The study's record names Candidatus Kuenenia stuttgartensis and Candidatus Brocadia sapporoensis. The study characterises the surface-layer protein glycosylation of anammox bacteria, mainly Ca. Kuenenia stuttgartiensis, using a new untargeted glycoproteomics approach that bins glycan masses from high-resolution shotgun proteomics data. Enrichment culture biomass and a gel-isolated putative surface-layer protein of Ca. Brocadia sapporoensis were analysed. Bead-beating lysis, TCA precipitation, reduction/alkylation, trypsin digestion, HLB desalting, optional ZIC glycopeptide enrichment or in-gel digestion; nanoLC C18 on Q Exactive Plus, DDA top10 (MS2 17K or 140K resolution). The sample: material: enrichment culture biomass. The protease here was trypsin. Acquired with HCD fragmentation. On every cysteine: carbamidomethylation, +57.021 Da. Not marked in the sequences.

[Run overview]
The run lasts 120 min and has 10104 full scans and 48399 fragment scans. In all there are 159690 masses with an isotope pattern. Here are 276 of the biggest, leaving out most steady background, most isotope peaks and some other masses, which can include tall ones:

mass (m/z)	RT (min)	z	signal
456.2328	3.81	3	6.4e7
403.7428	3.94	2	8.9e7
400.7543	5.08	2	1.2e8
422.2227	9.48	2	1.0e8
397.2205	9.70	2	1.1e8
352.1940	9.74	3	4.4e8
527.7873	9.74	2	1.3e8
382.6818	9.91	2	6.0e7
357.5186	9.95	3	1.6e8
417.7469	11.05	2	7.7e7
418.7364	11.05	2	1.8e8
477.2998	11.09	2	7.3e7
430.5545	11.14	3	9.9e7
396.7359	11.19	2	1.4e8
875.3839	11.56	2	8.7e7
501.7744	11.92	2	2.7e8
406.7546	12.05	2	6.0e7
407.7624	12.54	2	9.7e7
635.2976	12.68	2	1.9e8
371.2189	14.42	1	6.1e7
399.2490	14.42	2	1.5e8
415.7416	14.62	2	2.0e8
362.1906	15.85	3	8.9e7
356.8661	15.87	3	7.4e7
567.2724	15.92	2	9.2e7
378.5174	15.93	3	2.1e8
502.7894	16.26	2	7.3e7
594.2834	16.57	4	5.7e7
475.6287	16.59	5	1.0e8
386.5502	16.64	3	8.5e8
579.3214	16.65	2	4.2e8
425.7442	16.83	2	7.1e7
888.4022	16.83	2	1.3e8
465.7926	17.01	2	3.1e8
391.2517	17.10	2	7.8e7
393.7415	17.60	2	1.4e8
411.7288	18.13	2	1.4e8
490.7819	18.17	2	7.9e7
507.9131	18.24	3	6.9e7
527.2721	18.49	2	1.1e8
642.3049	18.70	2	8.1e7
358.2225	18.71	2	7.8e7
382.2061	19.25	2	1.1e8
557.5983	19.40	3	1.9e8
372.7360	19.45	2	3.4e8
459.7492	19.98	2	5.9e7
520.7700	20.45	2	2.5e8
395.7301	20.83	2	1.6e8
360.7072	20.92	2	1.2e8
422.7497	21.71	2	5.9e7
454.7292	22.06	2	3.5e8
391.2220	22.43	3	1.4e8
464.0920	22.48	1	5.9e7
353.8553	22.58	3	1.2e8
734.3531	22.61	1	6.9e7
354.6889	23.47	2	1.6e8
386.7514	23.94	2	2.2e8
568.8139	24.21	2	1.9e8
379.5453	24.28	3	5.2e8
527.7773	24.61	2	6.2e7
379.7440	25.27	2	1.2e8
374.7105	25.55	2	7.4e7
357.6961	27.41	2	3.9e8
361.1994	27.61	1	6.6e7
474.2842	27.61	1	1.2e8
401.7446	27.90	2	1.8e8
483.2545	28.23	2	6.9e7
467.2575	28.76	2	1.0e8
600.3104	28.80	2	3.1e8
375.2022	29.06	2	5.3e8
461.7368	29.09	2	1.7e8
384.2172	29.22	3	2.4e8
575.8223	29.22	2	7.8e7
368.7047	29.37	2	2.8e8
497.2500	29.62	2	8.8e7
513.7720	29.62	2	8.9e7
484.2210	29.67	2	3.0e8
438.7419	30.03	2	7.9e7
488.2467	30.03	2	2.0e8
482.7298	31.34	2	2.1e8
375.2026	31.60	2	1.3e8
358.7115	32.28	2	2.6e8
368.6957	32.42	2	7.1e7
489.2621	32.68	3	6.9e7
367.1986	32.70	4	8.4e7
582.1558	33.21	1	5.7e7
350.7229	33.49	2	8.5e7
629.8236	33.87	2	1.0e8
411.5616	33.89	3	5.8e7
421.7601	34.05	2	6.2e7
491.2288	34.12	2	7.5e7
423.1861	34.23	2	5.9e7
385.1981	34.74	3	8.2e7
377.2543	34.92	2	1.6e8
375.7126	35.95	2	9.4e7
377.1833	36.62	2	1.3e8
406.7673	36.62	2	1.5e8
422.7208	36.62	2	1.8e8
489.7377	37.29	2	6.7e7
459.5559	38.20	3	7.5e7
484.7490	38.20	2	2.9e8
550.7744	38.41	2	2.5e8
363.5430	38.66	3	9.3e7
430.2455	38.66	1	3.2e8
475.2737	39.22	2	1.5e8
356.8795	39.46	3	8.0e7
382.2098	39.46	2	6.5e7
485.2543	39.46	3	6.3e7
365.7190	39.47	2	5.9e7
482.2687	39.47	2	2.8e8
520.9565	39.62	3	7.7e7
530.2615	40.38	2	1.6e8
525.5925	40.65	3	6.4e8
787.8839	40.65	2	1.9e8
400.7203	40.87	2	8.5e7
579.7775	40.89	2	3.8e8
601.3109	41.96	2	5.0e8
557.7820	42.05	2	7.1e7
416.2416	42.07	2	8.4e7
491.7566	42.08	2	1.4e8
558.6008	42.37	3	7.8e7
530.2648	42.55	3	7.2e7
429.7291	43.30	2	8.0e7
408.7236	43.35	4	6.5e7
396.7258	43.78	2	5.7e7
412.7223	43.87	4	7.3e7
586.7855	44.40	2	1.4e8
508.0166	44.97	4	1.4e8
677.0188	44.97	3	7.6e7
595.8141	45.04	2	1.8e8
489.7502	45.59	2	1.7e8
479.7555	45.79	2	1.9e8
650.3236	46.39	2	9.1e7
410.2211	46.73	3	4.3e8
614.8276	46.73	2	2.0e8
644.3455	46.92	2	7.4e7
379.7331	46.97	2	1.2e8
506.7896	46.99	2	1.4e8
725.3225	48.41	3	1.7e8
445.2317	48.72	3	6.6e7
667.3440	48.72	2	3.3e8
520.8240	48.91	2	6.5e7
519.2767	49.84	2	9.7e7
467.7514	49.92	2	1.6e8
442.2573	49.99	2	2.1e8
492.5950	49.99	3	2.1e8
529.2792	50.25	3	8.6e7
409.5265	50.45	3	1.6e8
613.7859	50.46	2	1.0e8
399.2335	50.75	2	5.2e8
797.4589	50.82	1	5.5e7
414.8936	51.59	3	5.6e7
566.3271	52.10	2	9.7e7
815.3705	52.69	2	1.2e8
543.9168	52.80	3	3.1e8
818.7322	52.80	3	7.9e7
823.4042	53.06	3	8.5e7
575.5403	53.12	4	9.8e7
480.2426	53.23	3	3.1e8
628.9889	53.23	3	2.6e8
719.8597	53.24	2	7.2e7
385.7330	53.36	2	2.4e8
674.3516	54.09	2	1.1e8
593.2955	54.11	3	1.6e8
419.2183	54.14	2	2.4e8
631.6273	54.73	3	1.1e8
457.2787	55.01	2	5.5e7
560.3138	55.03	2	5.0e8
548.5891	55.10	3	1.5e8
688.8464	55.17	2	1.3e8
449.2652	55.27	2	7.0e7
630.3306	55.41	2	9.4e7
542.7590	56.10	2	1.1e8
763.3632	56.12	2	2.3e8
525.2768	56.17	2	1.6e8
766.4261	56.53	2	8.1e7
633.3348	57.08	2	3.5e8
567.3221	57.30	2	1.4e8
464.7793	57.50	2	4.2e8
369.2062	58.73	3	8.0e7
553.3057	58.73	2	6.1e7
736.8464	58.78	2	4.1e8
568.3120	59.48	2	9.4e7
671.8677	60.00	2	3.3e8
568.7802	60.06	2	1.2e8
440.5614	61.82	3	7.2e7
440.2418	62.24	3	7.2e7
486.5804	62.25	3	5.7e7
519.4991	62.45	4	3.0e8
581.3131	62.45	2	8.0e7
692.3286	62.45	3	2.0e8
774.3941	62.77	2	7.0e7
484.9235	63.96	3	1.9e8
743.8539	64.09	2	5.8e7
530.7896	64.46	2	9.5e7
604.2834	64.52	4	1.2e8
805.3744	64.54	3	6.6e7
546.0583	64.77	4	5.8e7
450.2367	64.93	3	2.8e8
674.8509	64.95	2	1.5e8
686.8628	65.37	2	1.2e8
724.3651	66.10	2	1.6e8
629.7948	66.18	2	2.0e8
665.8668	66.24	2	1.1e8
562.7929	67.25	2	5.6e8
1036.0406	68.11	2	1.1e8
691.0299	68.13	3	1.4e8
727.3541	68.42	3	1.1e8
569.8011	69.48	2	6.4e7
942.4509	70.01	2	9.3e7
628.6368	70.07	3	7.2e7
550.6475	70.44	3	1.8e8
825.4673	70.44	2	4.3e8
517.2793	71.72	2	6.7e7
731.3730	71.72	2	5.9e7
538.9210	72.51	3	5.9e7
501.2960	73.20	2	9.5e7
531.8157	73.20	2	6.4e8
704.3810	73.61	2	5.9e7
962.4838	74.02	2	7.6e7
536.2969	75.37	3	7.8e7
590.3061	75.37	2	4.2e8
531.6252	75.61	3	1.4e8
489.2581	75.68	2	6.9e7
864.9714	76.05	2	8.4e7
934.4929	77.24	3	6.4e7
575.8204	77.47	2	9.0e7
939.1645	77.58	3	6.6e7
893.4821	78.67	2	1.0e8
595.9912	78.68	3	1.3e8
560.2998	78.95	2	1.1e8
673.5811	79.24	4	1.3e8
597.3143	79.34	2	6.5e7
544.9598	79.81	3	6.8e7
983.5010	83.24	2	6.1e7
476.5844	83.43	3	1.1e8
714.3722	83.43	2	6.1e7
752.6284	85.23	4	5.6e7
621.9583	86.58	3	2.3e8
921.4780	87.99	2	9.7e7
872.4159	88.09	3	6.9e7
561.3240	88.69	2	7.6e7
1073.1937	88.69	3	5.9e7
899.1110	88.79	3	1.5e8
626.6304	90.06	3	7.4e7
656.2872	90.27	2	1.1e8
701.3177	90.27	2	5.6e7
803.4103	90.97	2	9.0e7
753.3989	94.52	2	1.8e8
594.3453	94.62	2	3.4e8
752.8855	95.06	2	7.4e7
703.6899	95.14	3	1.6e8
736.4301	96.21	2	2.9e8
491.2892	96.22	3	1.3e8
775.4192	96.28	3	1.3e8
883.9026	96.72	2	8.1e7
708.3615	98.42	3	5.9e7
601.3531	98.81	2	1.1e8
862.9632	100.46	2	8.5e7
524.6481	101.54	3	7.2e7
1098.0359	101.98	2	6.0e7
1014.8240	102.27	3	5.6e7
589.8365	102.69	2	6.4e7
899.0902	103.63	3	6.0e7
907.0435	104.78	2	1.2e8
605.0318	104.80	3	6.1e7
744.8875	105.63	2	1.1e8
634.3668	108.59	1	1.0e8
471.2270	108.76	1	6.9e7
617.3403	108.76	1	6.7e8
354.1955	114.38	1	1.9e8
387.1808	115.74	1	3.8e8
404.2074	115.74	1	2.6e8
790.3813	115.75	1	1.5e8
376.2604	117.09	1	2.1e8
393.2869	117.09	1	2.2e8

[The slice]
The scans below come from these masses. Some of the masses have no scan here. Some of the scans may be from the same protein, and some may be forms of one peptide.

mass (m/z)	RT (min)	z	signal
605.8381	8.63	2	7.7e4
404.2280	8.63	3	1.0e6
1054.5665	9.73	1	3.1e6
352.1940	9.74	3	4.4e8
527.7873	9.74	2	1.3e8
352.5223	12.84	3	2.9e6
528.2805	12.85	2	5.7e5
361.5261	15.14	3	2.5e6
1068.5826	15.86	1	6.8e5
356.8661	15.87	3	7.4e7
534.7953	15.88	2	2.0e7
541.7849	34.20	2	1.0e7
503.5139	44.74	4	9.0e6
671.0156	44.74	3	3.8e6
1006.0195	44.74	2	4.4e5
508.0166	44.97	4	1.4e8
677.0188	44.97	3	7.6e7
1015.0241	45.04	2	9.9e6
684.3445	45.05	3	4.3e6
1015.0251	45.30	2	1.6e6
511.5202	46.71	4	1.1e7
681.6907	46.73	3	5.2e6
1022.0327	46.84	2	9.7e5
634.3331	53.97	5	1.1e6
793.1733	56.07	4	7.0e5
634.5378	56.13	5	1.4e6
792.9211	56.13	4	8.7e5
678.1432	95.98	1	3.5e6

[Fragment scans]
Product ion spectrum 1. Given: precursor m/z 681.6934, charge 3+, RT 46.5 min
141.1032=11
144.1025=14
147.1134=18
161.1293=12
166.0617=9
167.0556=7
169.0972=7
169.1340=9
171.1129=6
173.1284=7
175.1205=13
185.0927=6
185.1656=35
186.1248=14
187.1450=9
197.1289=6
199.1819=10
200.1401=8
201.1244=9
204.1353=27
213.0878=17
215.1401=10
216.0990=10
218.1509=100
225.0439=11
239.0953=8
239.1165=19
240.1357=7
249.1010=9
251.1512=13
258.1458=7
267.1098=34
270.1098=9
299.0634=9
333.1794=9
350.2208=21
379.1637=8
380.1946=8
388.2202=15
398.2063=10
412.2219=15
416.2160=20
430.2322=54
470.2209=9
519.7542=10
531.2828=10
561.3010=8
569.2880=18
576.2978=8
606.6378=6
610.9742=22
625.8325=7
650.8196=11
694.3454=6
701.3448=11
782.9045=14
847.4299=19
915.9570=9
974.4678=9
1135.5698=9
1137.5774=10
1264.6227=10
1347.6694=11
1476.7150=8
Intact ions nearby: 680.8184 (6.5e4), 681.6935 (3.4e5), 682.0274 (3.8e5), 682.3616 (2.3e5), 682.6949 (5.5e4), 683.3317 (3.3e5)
Assignment: unidentified

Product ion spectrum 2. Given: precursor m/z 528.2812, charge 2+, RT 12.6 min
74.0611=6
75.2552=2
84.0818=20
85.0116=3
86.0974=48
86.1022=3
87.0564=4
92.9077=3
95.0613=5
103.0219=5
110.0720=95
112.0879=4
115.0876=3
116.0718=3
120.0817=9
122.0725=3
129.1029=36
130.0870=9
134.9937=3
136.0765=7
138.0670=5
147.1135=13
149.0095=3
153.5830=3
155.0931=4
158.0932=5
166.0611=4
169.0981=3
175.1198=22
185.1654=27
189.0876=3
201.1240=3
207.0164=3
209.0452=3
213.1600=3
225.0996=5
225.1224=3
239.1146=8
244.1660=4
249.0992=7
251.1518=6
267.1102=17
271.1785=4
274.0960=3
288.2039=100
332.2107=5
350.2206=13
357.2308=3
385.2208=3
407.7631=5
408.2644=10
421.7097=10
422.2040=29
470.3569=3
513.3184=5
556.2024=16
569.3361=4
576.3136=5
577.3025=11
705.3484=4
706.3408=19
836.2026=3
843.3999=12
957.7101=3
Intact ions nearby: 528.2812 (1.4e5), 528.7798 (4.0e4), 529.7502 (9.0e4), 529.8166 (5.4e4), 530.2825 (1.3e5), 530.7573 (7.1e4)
Assignment: VIHESSN[+0.9840]LR (0.95)
Peaks accounted for: Imm-L/I 86.0974, Imm-H 110.0720, Imm-R-NH3 112.0879, y1-NH3 158.0932, y1 175.1198, a2 185.1654, b2 213.1600, int. HE-CO 239.1146, int. HE-H2O 249.0992, int. IH 251.1518, int. HE 267.1102, y2-NH3 271.1785, y2 288.2039, b3-H2O 332.2107, b3 350.2206, y3-H2O 385.2208, y7++ 422.2040, y5 577.3025, y6 706.3408, y7 843.3999

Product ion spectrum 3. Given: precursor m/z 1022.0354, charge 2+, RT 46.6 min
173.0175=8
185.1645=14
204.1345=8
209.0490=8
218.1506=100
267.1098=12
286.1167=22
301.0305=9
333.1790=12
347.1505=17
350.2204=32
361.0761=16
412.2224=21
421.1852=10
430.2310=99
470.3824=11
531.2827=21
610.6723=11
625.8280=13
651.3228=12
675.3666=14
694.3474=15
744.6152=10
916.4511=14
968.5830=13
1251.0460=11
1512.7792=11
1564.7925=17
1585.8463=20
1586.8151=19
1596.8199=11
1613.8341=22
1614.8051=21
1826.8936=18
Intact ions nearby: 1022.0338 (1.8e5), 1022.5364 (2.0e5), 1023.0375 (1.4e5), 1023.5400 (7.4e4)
Assignment: no reliable match

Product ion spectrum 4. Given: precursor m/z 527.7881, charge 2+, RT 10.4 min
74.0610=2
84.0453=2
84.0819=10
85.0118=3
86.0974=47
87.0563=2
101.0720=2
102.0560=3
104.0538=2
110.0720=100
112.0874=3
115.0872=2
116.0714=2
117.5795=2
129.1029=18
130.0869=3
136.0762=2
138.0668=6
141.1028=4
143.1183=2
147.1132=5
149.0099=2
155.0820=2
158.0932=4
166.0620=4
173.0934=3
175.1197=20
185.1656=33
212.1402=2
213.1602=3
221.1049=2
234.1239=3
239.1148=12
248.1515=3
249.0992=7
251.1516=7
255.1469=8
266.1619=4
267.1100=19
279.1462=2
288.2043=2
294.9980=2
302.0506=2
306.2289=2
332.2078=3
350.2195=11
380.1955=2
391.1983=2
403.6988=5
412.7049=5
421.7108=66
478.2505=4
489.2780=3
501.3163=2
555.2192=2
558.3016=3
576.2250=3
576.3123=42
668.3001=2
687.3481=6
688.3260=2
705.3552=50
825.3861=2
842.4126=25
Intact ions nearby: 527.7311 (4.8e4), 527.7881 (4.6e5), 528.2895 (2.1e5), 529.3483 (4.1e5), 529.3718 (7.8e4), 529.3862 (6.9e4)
Compared with scan 2, this peptide measures about 0.99 Da lighter. The peaks in common include scan 2's b2, b3, y1 and y2. Moved by the same mass, divided by the ion's charge: scan 2's y5 to 576.3123, y6 to 705.3552, y7 to 842.4126, y7++ to 421.7108.
Assignment: VIHESSNLR (0.99)
Peaks accounted for: Imm-E-H2O 84.0453, Imm-L/I 86.0974, Imm-N 87.0563, Imm-E 102.0560, Imm-H 110.0720, Imm-R-NH3 112.0874, y1-NH3 158.0932, y1 175.1197, a2 185.1656, b2 213.1602, int. HE-CO 239.1148, int. HE-H2O 249.0992, int. IH 251.1516, int. HE 267.1100, y2 288.2043, b3-H2O 332.2078, b3 350.2195, int. IHE 380.1955, y7-H2O++ 412.7049, y7++ 421.7108, y8++ 478.2505, y4 489.2780, y5-H2O 558.3016, y5 576.3123, y6-H2O 687.3481, y6-NH3 688.3260, y6 705.3552, y7-NH3 825.3861, y7 842.4126

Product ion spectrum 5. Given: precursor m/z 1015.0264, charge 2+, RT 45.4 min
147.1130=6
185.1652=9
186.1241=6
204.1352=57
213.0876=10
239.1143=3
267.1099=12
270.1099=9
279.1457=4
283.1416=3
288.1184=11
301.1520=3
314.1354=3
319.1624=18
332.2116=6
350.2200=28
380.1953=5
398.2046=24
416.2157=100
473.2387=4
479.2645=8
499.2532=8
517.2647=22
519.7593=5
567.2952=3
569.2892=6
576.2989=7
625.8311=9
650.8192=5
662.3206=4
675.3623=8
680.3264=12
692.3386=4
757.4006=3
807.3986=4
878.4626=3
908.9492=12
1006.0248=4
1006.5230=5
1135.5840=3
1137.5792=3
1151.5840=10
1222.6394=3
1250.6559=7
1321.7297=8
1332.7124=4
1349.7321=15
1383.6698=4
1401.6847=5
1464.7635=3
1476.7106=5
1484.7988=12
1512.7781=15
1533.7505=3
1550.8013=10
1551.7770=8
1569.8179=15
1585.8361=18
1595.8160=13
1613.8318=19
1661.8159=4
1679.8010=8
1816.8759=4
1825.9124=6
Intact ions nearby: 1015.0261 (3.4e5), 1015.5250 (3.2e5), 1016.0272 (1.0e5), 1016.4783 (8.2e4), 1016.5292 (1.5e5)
Relative to scan 4, this peptide measures about 974.48 Da heavier. Recurring here: that scan's b3. Moved by the same mass, divided by the ion's charge: that scan's y5 to 1550.8013 (y14 here), y7 to 1816.8759 (y16 here), y7++ to 908.9492 (y16++ here).
Assignment: VIHESSNLRDVVYTPDGK (0.99)
Peaks accounted for: y1 147.1130, a2 185.1652, y2-H2O 186.1241, y2 204.1352, int. PD 213.0876, int. HE-CO 239.1143, int. HE 267.1099, int. PDG 270.1099, y3-H2O 301.1520, int. TPD 314.1354, y3 319.1624, b3-H2O 332.2116, b3 350.2200, int. IHE 380.1953, y4-H2O 398.2046, y4 416.2157, b4 479.2645, y5-H2O 499.2532, y5 517.2647, b10-H2O++ 567.2952, b10++ 576.2989, b11++ 625.8311, y6-H2O 662.3206, b12++ 675.3623, y6 680.3264, y8 878.4626, y16++ 908.9492, p-H2O++ 1006.0248, p-NH3++ 1006.5230, b10 1151.5840, b11 1250.6559, a12 1321.7297, b12-NH3 1332.7124, b12 1349.7321, a13 1484.7988, b13 1512.7781, y14-NH3 1533.7505, y14 1550.8013, a14 1585.8361, b14-H2O 1595.8160, b14 1613.8318, y15-H2O 1661.8159, y16 1816.8759, b16 1825.9124

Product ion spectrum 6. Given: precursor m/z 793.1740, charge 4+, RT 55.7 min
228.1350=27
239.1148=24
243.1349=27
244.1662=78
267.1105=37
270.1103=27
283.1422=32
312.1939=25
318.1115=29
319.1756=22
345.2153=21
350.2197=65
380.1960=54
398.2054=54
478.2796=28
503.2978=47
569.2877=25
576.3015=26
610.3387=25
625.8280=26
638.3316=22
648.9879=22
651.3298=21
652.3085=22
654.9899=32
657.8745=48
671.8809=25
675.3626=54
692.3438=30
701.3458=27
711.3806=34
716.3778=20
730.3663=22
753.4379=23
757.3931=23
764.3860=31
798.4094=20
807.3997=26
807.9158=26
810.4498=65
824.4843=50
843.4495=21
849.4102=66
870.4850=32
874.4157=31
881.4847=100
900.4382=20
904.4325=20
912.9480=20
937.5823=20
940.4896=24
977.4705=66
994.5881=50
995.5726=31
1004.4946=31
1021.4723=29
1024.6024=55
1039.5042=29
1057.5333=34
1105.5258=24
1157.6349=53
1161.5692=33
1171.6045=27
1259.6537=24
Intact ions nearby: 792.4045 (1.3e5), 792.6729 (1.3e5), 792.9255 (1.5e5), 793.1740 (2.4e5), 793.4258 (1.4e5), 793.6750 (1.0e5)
Assignment: VIHESSNLRDVVYTPDGKYIAVTHQTPK selected as M+2 (0.90)
Peaks accounted for: y4-H2O++ 228.1350, y2 244.1662, int. PDG 270.1103, y3 345.2153, b3 350.2197, int. IHE 380.1960, int. PDGK 398.2054, b10++ 576.3015, y5 610.3387, b11++ 625.8280, y12++ 671.8809, b12++ 675.3626, y6 711.3806, b14-H2O++ 798.4094, y7 810.4498, y8 881.4847, y10 1157.6349

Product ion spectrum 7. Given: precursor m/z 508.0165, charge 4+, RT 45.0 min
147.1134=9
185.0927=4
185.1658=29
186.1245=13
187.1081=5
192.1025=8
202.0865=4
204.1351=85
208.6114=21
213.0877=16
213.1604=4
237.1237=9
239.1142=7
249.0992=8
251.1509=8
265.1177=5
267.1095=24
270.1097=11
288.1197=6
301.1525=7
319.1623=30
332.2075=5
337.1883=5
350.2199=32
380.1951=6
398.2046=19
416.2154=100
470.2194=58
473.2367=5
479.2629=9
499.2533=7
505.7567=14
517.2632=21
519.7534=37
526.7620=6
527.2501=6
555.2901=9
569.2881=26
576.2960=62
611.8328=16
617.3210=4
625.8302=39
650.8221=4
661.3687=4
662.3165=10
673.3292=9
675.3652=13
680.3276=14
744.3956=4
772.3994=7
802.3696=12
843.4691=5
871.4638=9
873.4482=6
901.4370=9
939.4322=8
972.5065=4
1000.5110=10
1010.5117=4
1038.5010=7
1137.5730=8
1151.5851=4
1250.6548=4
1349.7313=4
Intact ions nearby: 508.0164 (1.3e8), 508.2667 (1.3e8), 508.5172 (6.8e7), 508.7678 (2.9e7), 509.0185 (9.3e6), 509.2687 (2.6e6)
The same neutral mass as scan 5, at another charge and at about the same time. Shared peaks include scan 5's b12, b12++, y1, y2, y3, y4, y5 and y6.
Assignment: VIHESSNLRDVVYTPDGK (0.99)
Peaks accounted for: y1 147.1134, int. PD-CO 185.0927, a2 185.1658, y2-H2O 186.1245, y2-NH3 187.1081, y2 204.1351, y4++ 208.6114, int. PD 213.0877, b2 213.1604, int. YT-CO 237.1237, int. HE-CO 239.1142, int. HE-H2O 249.0992, int. IH 251.1509, int. YT 265.1177, int. HE 267.1095, int. PDG 270.1097, y3-H2O 301.1525, y3 319.1623, b3-H2O 332.2075, b3 350.2199, int. IHE 380.1951, y4-H2O 398.2046, y4 416.2154, b4 479.2629, y5-H2O 499.2533, y5 517.2632, b10++ 576.2960, b11-NH3++ 617.3210, b11++ 625.8302, y6-H2O 662.3165, b12++ 675.3652, y6 680.3276, b10 1151.5851, b11 1250.6548, b12 1349.7313

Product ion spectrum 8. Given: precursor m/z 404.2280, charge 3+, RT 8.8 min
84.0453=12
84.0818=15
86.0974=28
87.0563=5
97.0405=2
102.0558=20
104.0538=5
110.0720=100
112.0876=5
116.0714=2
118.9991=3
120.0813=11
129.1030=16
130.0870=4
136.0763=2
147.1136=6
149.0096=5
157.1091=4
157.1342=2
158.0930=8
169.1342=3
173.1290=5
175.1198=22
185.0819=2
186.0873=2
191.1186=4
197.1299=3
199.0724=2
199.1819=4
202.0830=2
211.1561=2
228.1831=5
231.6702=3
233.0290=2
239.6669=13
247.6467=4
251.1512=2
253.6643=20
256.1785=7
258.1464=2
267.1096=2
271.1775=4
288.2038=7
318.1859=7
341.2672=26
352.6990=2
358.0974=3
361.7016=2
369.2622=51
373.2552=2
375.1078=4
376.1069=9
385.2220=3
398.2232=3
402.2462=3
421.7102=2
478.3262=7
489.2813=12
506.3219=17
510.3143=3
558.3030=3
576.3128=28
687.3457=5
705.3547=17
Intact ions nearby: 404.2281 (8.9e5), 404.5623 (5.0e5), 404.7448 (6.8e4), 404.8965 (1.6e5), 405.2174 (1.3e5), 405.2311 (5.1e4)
Compared with scan 4, this peptide measures about 156.10 Da heavier. Recurring here: scan 4's y1, y2, y4, y5, y6 and y7++. Moved by the same mass: scan 4's b2 to 369.2622 (b3 here), b3 to 506.3219 (b4 here).
Assignment: RVIHESSNLR (0.99)
Peaks accounted for: Imm-E-H2O 84.0453, Imm-L/I 86.0974, Imm-N 87.0563, Imm-E 102.0558, Imm-H 110.0720, Imm-R-NH3 112.0876, y1-H2O 157.1091, y1-NH3 158.0930, y1 175.1198, int. SN 202.0830, a2 228.1831, int. IH 251.1512, b4++ 253.6643, b2 256.1785, int. HE 267.1096, y2-NH3 271.1775, y2 288.2038, b5++ 318.1859, a3 341.2672, b6-H2O++ 352.6990, b6++ 361.7016, b3 369.2622, y3-NH3 385.2220, p-H2O+++ 398.2232, y3 402.2462, y7++ 421.7102, a4 478.3262, y4 489.2813, b4 506.3219, y5-H2O 558.3030, y5 576.3128, y6-H2O 687.3457, y6 705.3547

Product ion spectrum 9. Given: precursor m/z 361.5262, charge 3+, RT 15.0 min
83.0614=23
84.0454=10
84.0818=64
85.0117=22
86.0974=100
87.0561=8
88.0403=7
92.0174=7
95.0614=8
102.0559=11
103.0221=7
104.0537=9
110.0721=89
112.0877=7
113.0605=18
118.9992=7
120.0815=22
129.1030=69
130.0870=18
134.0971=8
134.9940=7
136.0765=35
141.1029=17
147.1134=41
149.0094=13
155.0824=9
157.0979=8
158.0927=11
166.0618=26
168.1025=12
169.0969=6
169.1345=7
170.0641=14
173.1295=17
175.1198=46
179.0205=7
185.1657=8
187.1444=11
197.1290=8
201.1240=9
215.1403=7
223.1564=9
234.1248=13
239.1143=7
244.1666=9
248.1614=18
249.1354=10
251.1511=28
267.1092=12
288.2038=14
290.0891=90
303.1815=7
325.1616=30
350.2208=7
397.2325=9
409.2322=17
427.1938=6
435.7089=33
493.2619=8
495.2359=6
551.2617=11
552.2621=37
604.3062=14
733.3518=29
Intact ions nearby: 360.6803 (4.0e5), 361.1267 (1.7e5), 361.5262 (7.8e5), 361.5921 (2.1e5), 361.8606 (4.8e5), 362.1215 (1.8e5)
Assignment: VIHESS[+27.9949]NLR (0.45); alternatively VIHES[+27.9949]SNLR (0.45)
Peaks accounted for, taking the likeliest candidate: Imm-E-H2O 84.0454, Imm-L/I 86.0974, Imm-N 87.0561, Imm-E 102.0559, Imm-H 110.0721, Imm-R-NH3 112.0877, y1-NH3 158.0927, y1 175.1198, a2 185.1657, y2 288.2038, b3 350.2208, y7-NH3++ 427.1938, y7++ 435.7089, y5 604.3062, y6 733.3518

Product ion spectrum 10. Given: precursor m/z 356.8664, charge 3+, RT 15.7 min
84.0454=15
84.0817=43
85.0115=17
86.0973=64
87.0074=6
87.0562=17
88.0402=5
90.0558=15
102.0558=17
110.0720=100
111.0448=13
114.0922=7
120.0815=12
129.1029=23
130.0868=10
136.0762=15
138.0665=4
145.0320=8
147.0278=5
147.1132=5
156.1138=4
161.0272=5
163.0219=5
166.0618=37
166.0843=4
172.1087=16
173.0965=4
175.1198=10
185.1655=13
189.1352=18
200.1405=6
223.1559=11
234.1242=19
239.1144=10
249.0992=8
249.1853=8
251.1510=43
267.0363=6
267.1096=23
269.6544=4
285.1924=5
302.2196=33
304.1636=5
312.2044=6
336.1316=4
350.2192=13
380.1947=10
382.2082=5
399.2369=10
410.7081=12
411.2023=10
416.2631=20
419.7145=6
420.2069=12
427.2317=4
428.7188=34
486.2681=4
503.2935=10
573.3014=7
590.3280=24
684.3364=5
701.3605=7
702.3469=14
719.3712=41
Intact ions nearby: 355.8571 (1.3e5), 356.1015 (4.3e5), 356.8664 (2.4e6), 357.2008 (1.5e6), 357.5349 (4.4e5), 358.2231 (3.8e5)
Against scan 4, this peptide measures about 14.02 Da heavier. The peaks in common include scan 4's b3. Moved by the same mass: scan 4's y1 to 189.1352, y2 to 302.2196, y4 to 503.2935, y5 to 590.3280, y6 to 719.3712.
Assignment: VIHESSNLR[+14.0157] (0.90)
Peaks accounted for: Imm-E-H2O 84.0454, Imm-L/I 86.0973, Imm-N 87.0562, Imm-E 102.0558, Imm-H 110.0720, y1-NH3 172.1087, a2 185.1655, y1 189.1352, int. IH-CO 223.1559, int. HE-CO 239.1144, int. HE-H2O 249.0992, int. IH 251.1510, int. HE 267.1096, y2-NH3 285.1924, y2 302.2196, b3 350.2192, int. IHE 380.1947, y3-NH3 399.2369, y3 416.2631, y7-H2O++ 419.7145, y7-NH3++ 420.2069, y7++ 428.7188, y4-NH3 486.2681, y4 503.2935, y5-NH3 573.3014, y5 590.3280, y6-H2O 701.3605, y6-NH3 702.3469, y6 719.3712

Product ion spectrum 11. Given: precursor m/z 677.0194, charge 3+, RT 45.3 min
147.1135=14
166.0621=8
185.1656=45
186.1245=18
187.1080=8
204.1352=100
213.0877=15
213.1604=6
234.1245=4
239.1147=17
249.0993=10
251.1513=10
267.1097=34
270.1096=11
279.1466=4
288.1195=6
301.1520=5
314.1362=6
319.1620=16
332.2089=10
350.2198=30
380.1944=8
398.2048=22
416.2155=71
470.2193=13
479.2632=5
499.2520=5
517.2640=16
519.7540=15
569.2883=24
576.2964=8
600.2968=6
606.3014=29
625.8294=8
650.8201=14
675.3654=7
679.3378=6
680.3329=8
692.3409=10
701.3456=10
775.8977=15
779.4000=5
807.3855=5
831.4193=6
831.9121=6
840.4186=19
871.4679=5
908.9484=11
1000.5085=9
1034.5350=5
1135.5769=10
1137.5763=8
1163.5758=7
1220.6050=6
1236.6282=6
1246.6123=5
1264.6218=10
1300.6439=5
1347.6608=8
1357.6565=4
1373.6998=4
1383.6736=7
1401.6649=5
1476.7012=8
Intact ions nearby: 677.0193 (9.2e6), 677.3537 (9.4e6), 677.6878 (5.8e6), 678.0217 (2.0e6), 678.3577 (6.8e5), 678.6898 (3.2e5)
The same neutral mass as scan 7, at another charge and at about the same time. The peaks in common include scan 7's b11++, b12++, y1, y2, y3, y4, y5 and y6.
Assignment: VIHESSNLRDVVYTPDGK (0.99)
Peaks accounted for: y1 147.1135, a2 185.1656, y2-H2O 186.1245, y2-NH3 187.1080, y2 204.1352, int. PD 213.0877, b2 213.1604, int. HE-CO 239.1147, int. HE-H2O 249.0993, int. IH 251.1513, int. HE 267.1097, int. PDG 270.1096, y3-H2O 301.1520, int. TPD 314.1362, y3 319.1620, b3-H2O 332.2089, b3 350.2198, int. IHE 380.1944, y4-H2O 398.2048, y4 416.2155, b4 479.2632, y5-H2O 499.2520, y5 517.2640, b10++ 576.2964, y16+++ 606.3014, b11++ 625.8294, b12++ 675.3654, y6 680.3329, y14++ 775.8977, y7 779.4000, y15-H2O++ 831.4193, y15-NH3++ 831.9121, y15++ 840.4186, y16++ 908.9484

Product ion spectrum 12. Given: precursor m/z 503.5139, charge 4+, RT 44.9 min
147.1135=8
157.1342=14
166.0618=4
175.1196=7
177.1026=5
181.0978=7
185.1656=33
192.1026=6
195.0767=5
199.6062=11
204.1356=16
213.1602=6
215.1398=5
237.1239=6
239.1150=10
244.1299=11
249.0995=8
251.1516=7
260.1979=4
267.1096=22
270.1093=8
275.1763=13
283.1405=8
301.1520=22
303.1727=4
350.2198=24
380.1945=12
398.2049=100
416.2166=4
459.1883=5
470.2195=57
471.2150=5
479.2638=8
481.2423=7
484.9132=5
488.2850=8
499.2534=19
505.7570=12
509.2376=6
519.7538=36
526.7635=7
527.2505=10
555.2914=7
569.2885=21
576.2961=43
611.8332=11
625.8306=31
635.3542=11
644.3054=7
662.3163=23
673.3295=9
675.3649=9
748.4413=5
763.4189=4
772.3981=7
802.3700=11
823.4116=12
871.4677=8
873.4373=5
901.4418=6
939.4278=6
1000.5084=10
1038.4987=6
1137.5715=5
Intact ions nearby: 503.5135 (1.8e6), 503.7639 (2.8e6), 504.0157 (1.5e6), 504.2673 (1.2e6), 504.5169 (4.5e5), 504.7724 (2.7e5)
Compared with scan 11, the neutral mass is about 18.01 Da lighter. The peaks in common include that scan's b2, b3, b4, b10++, b11++, b12++, y1 and y2. Moved by the same mass: scan 11's y3 to 301.1520, y4 to 398.2049, y5 to 499.2534, y6 to 662.3163.
Assignment: VIHESSNLRDVVYTPD[-18.0106]GK (0.90)
Peaks accounted for: y1 147.1135, a2 185.1656, int. PD[-18.0106] 195.0767, y4++ 199.6062, y2 204.1356, b2 213.1602, int. HE-CO 239.1150, int. HE-H2O 249.0995, int. IH 251.1516, int. HE 267.1096, y3-H2O 283.1405, y3 301.1520, b3 350.2198, y4-H2O 380.1945, y4 398.2049, int. YTPD[-18.0106] 459.1883, b4 479.2638, y5-H2O 481.2423, y5 499.2534, b10++ 576.2961, b11++ 625.8306, y6-H2O 644.3054, y6 662.3163, b12++ 675.3649

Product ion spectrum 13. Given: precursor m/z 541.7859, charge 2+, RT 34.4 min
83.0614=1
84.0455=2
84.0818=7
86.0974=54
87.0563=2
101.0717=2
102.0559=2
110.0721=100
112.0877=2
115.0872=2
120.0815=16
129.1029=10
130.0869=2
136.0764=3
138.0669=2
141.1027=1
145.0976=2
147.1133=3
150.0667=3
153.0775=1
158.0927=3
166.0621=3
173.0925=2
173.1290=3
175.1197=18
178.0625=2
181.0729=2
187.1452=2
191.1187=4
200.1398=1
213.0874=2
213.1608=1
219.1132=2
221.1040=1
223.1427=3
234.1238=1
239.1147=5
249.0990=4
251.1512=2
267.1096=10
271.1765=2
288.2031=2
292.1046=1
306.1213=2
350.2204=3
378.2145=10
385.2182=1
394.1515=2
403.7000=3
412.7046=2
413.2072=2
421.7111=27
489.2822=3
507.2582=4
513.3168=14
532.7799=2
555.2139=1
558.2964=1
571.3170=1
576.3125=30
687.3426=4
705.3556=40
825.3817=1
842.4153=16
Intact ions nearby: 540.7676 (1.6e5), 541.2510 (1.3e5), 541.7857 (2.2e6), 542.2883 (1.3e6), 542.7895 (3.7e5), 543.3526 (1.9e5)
Relative to scan 4, the neutral mass is about 28.00 Da heavier. Recurring here: that scan's y1, y2, y4, y5, y6, y7 and y7++. Moved by the same mass: that scan's b3 to 378.2145.
Assignment: [+27.9949]-VIHESSNLR (0.85); alternatively something else (0.15)
Peaks accounted for: Imm-E-H2O 84.0455, Imm-L/I 86.0974, Imm-N 87.0563, Imm-E 102.0559, Imm-H 110.0721, Imm-R-NH3 112.0877, y1-NH3 158.0927, y1 175.1197, a2 213.1608, b2-H2O 223.1427, int. HE-CO 239.1147, int. HE-H2O 249.0990, int. IH 251.1512, int. HE 267.1096, y2-NH3 271.1765, y2 288.2031, a3 350.2204, b3 378.2145, y3-NH3 385.2182, y7-H2O++ 412.7046, y7++ 421.7111, y4 489.2822, b4 507.2582, p-H2O++ 532.7799, y5-H2O 558.2964, y5 576.3125, y6-H2O 687.3426, y6 705.3556, y7-NH3 825.3817, y7 842.4153

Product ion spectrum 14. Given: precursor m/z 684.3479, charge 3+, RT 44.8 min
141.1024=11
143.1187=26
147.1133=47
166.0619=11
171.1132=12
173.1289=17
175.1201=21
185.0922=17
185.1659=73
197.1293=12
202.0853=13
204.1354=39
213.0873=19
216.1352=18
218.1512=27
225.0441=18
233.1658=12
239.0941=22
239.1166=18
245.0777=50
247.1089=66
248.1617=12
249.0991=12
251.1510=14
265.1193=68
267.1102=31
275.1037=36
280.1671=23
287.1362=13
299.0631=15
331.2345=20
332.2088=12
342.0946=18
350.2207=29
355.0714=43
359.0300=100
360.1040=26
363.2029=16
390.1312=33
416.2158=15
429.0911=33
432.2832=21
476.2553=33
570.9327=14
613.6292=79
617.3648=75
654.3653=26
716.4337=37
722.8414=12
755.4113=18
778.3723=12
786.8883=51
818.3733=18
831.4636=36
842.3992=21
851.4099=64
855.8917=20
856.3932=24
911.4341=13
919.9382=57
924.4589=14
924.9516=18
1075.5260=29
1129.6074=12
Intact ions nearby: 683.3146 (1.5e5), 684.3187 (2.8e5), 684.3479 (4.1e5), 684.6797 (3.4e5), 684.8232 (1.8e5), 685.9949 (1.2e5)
Assignment: VIHESSNLRDVVYTPDGK and a sodium ion in place of a proton (+21.982 Da), position not fixed by the fragments (0.40); alternatively something else (0.60)
Peaks accounted for: y1 147.1133, a2 185.1659, y2 204.1354, b3-H2O 332.2088, b3 350.2207, y16+++ 613.6292, y14-NH3++ 778.3723, y14++ 786.8883, y15-H2O++ 842.3992, y15++ 851.4099, y16-NH3++ 911.4341, y16++ 919.9382, b16++ 924.4589

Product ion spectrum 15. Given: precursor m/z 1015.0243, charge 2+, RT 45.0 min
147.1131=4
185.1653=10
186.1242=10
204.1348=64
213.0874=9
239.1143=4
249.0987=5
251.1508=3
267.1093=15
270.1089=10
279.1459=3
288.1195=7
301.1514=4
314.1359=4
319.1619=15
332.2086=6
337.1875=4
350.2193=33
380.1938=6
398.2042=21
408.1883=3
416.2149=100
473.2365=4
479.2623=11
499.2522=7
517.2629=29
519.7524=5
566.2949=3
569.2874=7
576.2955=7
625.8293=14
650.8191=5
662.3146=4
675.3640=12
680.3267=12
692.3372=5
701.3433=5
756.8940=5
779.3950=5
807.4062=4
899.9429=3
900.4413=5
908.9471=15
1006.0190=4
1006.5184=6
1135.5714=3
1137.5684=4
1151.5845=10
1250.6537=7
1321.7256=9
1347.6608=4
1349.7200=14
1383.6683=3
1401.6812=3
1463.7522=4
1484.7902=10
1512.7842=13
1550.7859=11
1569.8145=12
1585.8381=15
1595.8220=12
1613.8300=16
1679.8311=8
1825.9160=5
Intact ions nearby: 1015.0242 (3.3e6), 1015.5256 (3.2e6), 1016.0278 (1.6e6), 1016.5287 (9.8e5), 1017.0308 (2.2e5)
Same neutral mass as scan 11, in a different charge state and at about the same time. Recurring here: that scan's y1, y2, y3, y4, y5, y6, y7 and y16++.
Assignment: VIHESSNLRDVVYTPDGK (0.99)
Peaks accounted for: y1 147.1131, a2 185.1653, y2-H2O 186.1242, y2 204.1348, int. PD 213.0874, int. HE-CO 239.1143, int. HE-H2O 249.0987, int. IH 251.1508, int. HE 267.1093, int. PDG 270.1089, y3-H2O 301.1514, int. TPD 314.1359, y3 319.1619, b3-H2O 332.2086, b3 350.2193, int. IHE 380.1938, y4-H2O 398.2042, y4 416.2149, b4 479.2623, y5-H2O 499.2522, y5 517.2629, b5 566.2949, b10++ 576.2955, b11++ 625.8293, y6-H2O 662.3146, b12++ 675.3640, y6 680.3267, b13++ 756.8940, y7 779.3950, y16-H2O++ 899.9429, y16-NH3++ 900.4413, y16++ 908.9471, p-H2O++ 1006.0190, p-NH3++ 1006.5184, b10 1151.5845, b11 1250.6537, a12 1321.7256, b12 1349.7200, y13 1463.7522, a13 1484.7902, b13 1512.7842, y14 1550.7859, a14 1585.8381, b14-H2O 1595.8220, b14 1613.8300, y15 1679.8311, b16 1825.9160

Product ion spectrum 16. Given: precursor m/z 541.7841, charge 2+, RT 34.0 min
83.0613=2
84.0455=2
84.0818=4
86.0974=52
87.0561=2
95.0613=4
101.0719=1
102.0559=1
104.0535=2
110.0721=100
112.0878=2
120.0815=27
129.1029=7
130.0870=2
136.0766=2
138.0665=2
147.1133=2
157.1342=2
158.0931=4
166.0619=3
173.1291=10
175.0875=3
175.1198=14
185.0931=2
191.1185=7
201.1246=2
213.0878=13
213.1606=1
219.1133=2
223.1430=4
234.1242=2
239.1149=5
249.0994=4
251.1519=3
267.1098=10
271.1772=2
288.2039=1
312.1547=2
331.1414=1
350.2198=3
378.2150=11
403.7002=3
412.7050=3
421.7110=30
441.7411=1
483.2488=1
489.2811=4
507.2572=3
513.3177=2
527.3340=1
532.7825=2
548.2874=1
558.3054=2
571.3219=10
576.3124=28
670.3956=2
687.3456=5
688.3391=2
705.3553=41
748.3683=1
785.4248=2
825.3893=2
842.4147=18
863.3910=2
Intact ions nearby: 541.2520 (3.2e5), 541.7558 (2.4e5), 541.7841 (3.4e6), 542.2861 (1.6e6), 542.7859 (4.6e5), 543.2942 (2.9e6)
Same precursor as scan 13 and at about the same time. Recurring here: that scan's b4, y1, y2, y4, y5, y6, y7 and y7++.
Assignment: [+27.9949]-VIHESSNLR (0.85); alternatively something else (0.15)
Peaks accounted for: Imm-E-H2O 84.0455, Imm-L/I 86.0974, Imm-N 87.0561, Imm-E 102.0559, Imm-H 110.0721, Imm-R-NH3 112.0878, y1-NH3 158.0931, y1 175.1198, a2 213.1606, b2-H2O 223.1430, int. HE-CO 239.1149, int. HE-H2O 249.0994, int. IH 251.1519, int. HE 267.1098, y2-NH3 271.1772, y2 288.2039, a3 350.2198, b3 378.2150, y7-H2O++ 412.7050, y7++ 421.7110, y4 489.2811, b4 507.2572, p-H2O++ 532.7825, y5-H2O 558.3054, y5 576.3124, y6-H2O 687.3456, y6 705.3553, y7-NH3 825.3893, y7 842.4147

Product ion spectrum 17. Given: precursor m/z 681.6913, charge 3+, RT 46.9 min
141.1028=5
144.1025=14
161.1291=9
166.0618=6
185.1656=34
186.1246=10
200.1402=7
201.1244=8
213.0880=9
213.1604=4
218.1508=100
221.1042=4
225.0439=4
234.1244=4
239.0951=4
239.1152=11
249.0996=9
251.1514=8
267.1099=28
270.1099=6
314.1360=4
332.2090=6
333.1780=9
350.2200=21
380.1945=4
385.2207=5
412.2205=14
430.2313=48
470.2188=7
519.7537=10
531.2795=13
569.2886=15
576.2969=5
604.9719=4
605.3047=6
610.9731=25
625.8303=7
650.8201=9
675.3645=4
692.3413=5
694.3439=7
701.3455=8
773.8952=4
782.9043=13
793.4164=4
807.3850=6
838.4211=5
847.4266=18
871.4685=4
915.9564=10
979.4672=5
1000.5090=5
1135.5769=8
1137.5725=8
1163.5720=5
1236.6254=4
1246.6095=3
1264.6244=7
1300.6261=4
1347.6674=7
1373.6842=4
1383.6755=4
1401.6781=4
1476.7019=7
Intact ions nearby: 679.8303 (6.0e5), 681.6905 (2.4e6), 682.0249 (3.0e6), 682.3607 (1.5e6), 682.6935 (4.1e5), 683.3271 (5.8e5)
Assignment: none found

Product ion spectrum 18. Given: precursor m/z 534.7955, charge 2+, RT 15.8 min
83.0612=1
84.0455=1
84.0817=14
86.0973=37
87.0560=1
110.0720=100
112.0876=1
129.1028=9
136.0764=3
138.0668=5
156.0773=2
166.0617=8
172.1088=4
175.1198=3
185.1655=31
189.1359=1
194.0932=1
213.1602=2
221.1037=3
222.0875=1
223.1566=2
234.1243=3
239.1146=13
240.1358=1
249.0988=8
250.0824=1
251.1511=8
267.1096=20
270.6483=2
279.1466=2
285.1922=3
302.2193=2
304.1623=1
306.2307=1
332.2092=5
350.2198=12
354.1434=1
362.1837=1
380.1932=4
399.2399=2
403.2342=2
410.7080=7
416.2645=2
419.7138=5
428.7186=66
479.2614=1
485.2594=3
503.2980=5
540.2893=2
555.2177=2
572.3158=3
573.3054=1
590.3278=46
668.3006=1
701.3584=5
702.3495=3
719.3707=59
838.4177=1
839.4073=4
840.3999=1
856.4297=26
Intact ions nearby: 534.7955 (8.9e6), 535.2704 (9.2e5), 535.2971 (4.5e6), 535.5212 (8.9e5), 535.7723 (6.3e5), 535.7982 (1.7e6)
The same neutral mass as scan 10, at another charge and at about the same time. The peaks in common include scan 10's b3, y1, y2, y3, y4, y5, y6 and y7++.
Assignment: VIHESSNLR[+14.0157] (0.90)
Peaks accounted for: Imm-E-H2O 84.0455, Imm-L/I 86.0973, Imm-N 87.0560, Imm-H 110.0720, y1-NH3 172.1088, a2 185.1655, y1 189.1359, b2 213.1602, int. IH-CO 223.1566, int. HE-CO 239.1146, b4++ 240.1358, int. HE-H2O 249.0988, int. IH 251.1511, int. HE 267.1096, y2-NH3 285.1922, y2 302.2193, b3-H2O 332.2092, b3 350.2198, int. HES 354.1434, int. IHE-H2O 362.1837, int. IHE 380.1932, y3-NH3 399.2399, y3 416.2645, y7-H2O++ 419.7138, y7++ 428.7186, b4 479.2614, y8++ 485.2594, y4 503.2980, y5-H2O 572.3158, y5-NH3 573.3054, y5 590.3278, y6-H2O 701.3584, y6-NH3 702.3495, y6 719.3707, y7-H2O 838.4177, y7-NH3 839.4073, y7 856.4297

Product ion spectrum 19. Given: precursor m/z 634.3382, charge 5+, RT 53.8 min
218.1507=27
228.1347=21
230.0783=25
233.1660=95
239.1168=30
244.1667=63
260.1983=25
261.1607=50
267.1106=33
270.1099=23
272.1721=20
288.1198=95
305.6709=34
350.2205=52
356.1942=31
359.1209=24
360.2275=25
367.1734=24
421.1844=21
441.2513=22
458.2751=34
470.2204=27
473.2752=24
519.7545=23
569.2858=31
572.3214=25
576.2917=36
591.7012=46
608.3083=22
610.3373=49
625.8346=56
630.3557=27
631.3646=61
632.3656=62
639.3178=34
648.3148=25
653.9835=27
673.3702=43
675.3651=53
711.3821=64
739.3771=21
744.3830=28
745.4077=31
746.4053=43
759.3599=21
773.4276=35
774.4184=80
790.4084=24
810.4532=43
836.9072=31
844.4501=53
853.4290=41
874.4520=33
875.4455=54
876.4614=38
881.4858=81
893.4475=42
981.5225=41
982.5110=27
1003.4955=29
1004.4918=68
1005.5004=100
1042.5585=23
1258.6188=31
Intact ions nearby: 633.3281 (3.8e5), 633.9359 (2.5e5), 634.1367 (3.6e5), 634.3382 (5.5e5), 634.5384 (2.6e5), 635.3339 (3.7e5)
Compared with scan 5, the neutral mass is about 1138.62 Da heavier. The peaks in common include scan 5's b3, b10++, b11++ and b12++.
Assignment: VIHESSNLRDVVYTPDGKYIAVTHQTPK (0.90)
Peaks accounted for: y4-H2O++ 228.1347, y2 244.1667, int. PDG 270.1099, y5++ 305.6709, b3 350.2205, y6++ 356.1942, int. THQ 367.1734, y8++ 441.2513, y4 473.2752, b10++ 576.2917, y5 610.3373, b11++ 625.8346, b12++ 675.3651, y6 711.3821, y7 810.4532, y8 881.4858

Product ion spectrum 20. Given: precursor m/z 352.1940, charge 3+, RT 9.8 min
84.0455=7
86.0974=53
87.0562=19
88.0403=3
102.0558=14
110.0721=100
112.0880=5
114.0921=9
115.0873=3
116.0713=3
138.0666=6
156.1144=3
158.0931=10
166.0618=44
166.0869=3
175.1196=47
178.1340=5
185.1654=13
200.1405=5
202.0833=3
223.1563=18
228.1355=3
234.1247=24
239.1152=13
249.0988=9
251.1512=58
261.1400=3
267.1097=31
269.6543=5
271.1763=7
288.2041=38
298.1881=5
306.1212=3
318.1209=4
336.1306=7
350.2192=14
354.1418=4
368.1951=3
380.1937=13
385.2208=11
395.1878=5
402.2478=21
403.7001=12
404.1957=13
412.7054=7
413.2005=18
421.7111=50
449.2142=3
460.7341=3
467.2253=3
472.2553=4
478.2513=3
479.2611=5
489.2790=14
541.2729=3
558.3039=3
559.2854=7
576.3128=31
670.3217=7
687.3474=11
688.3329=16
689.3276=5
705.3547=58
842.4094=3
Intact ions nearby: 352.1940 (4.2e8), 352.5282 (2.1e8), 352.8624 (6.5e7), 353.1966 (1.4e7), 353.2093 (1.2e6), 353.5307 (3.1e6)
The same neutral mass as scan 4, in a different charge state. Recurring here: scan 4's y1, y2, y4, y5, y6, y7, y7++ and y8++.
Assignment: VIHESSNLR (0.99)
Peaks accounted for: Imm-E-H2O 84.0455, Imm-L/I 86.0974, Imm-N 87.0562, Imm-E 102.0558, Imm-H 110.0721, Imm-R-NH3 112.0880, y1-NH3 158.0931, y1 175.1196, a2 185.1654, int. NL-CO 200.1405, int. SN 202.0833, int. IH-CO 223.1563, int. NL 228.1355, int. HE-CO 239.1152, int. HE-H2O 249.0988, int. IH 251.1512, int. HE 267.1097, y2-NH3 271.1763, y2 288.2041, int. HES-H2O 336.1306, b3 350.2192, int. HES 354.1418, int. IHE 380.1937, y3-NH3 385.2208, y3 402.2478, y7-H2O++ 412.7054, y7-NH3++ 413.2005, y7++ 421.7111, int. IHES 467.2253, y4-NH3 472.2553, y8++ 478.2513, b4 479.2611, y4 489.2790, y5-H2O 558.3039, y5-NH3 559.2854, y5 576.3128, y6-H2O 687.3474, y6-NH3 688.3329, y6 705.3547, y7 842.4094

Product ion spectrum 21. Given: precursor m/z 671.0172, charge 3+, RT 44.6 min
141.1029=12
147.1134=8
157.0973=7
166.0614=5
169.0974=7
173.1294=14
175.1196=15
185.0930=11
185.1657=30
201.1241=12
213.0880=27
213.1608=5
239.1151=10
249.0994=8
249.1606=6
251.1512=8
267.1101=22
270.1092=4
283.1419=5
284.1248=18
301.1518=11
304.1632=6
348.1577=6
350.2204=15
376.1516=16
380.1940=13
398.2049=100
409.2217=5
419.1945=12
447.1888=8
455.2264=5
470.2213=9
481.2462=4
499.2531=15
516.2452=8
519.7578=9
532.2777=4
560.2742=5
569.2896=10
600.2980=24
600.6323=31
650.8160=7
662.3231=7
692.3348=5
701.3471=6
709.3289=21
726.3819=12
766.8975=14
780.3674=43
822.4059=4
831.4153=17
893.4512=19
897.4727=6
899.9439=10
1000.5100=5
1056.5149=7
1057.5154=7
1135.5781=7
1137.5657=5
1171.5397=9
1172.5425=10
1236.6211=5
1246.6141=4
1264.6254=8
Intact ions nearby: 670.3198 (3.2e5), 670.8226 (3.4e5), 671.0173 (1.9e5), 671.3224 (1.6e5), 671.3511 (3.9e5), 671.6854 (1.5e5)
Assignment: VIHESSNLRDVVYTPD[-18.0106]GK (0.40); alternatively something else (0.60)
Peaks accounted for: y1 147.1134, a2 185.1657, b2 213.1608, y3-H2O 283.1419, y3-NH3 284.1248, y3 301.1518, b3 350.2204, y4-H2O 380.1940, y4 398.2049, y5-H2O 481.2462, y5 499.2531, y16+++ 600.2980, y16+++ iso1 600.6323, y6 662.3231, y14++ 766.8975, y15-H2O++ 822.4059, y15++ 831.4153, y16++ 899.9439

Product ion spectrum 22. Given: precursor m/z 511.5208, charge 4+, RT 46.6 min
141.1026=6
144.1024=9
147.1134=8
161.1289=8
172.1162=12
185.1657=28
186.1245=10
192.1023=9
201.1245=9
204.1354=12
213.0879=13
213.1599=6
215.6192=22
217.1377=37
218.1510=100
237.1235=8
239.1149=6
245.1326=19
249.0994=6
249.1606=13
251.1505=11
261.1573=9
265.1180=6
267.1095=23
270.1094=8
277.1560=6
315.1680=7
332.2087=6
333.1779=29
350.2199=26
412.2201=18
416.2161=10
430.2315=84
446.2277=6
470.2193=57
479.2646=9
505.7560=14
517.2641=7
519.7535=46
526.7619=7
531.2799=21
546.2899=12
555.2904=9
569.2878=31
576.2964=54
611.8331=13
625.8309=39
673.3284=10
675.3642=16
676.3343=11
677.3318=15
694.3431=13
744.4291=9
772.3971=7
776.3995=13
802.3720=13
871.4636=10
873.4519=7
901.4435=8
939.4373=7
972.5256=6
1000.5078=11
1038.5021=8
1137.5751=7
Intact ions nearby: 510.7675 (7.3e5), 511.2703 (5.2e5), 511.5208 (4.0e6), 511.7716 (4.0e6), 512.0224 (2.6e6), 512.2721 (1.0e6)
Assignment: unidentified

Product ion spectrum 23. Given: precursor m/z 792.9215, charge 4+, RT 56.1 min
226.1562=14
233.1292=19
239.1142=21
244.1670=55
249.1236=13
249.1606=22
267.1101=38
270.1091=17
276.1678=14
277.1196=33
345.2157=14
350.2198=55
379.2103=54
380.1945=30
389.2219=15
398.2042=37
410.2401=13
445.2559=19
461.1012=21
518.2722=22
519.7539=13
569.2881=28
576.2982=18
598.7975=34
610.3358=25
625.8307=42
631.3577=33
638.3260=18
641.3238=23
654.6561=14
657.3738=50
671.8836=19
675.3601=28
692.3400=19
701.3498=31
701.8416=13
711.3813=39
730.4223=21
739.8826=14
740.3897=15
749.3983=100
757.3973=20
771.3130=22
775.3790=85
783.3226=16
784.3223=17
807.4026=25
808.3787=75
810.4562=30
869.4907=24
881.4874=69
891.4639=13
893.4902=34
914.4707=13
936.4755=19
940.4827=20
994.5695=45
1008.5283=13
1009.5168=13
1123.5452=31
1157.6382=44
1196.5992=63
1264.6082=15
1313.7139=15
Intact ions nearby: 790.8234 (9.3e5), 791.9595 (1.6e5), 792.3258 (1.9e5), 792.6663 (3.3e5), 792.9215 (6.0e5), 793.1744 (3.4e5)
Assignment: VIHESSNLRDVVYTPDGKYIAVTHQTPK selected as M+1 (0.99)
Peaks accounted for: y2-H2O 226.1562, y2 244.1670, int. PDG 270.1091, y3 345.2157, b3 350.2198, int. IHE 380.1945, int. PDGK 398.2042, b10++ 576.2982, y5 610.3358, b11++ 625.8307, y12++ 671.8836, b12++ 675.3601, y6 711.3813, y7 810.4562, y8 881.4874, y9 994.5695, y10 1157.6382

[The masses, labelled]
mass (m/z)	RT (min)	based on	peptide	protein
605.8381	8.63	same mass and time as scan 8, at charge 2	RVIHESSNLR	kuste2859
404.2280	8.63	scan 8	RVIHESSNLR	kuste2859
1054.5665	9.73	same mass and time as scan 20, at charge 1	VIHESSNLR	kuste2859
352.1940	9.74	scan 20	VIHESSNLR	kuste2859
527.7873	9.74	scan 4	VIHESSNLR	kuste2859
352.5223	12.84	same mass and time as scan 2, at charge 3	VIHESSN[+0.9840]LR	kuste2859
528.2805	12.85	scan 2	VIHESSN[+0.9840]LR	kuste2859
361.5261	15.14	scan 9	VIHESS[+27.9949]NLR (site uncertain)	kuste2859
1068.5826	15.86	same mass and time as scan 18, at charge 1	VIHESSNLR[+14.0157]	kuste2859
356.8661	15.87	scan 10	VIHESSNLR[+14.0157]	kuste2859
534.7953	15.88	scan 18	VIHESSNLR[+14.0157]	kuste2859
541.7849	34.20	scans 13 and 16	[+27.9949]-VIHESSNLR	kuste2859
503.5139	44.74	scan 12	VIHESSNLRDVVYTPD[-18.0106]GK	kuste2859
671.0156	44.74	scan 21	VIHESSNLRDVVYTPD[-18.0106]GK (only a guess)	kuste2859, if the peptide is right
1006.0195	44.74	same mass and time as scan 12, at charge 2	VIHESSNLRDVVYTPD[-18.0106]GK	kuste2859
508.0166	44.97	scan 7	VIHESSNLRDVVYTPDGK	kuste2859
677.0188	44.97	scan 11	VIHESSNLRDVVYTPDGK	kuste2859
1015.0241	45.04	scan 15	VIHESSNLRDVVYTPDGK	kuste2859
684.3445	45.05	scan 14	VIHESSNLRDVVYTPDGK with a sodium ion in place of a proton (+21.982 Da) (unlocalised) (only a guess)	kuste2859, if the peptide is right
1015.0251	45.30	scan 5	VIHESSNLRDVVYTPDGK	kuste2859
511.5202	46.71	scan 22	unlabelled	-
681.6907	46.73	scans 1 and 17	unlabelled	-
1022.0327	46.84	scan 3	unlabelled	-
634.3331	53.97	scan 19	VIHESSNLRDVVYTPDGKYIAVTHQTPK	kuste2859
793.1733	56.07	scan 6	VIHESSNLRDVVYTPDGKYIAVTHQTPK selected as M+2	kuste2859
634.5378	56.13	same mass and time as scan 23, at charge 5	VIHESSNLRDVVYTPDGKYIAVTHQTPK selected as M+1	kuste2859
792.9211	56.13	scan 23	VIHESSNLRDVVYTPDGKYIAVTHQTPK selected as M+1	kuste2859
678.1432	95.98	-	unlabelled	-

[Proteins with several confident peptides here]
- Scans 2, 4, 5, 6, 7, 8, 9, 10, 11, 12, 13, 15, 16, 18, 19, 20 and 23: 4 peptides of Hydrazine synthase subunit beta (kuste2859, Q1Q0T4, Kuenenia stuttgartiensis). These scans cover residues 218-246 of its 386 residues. Scans 14 and 21 may belong here too.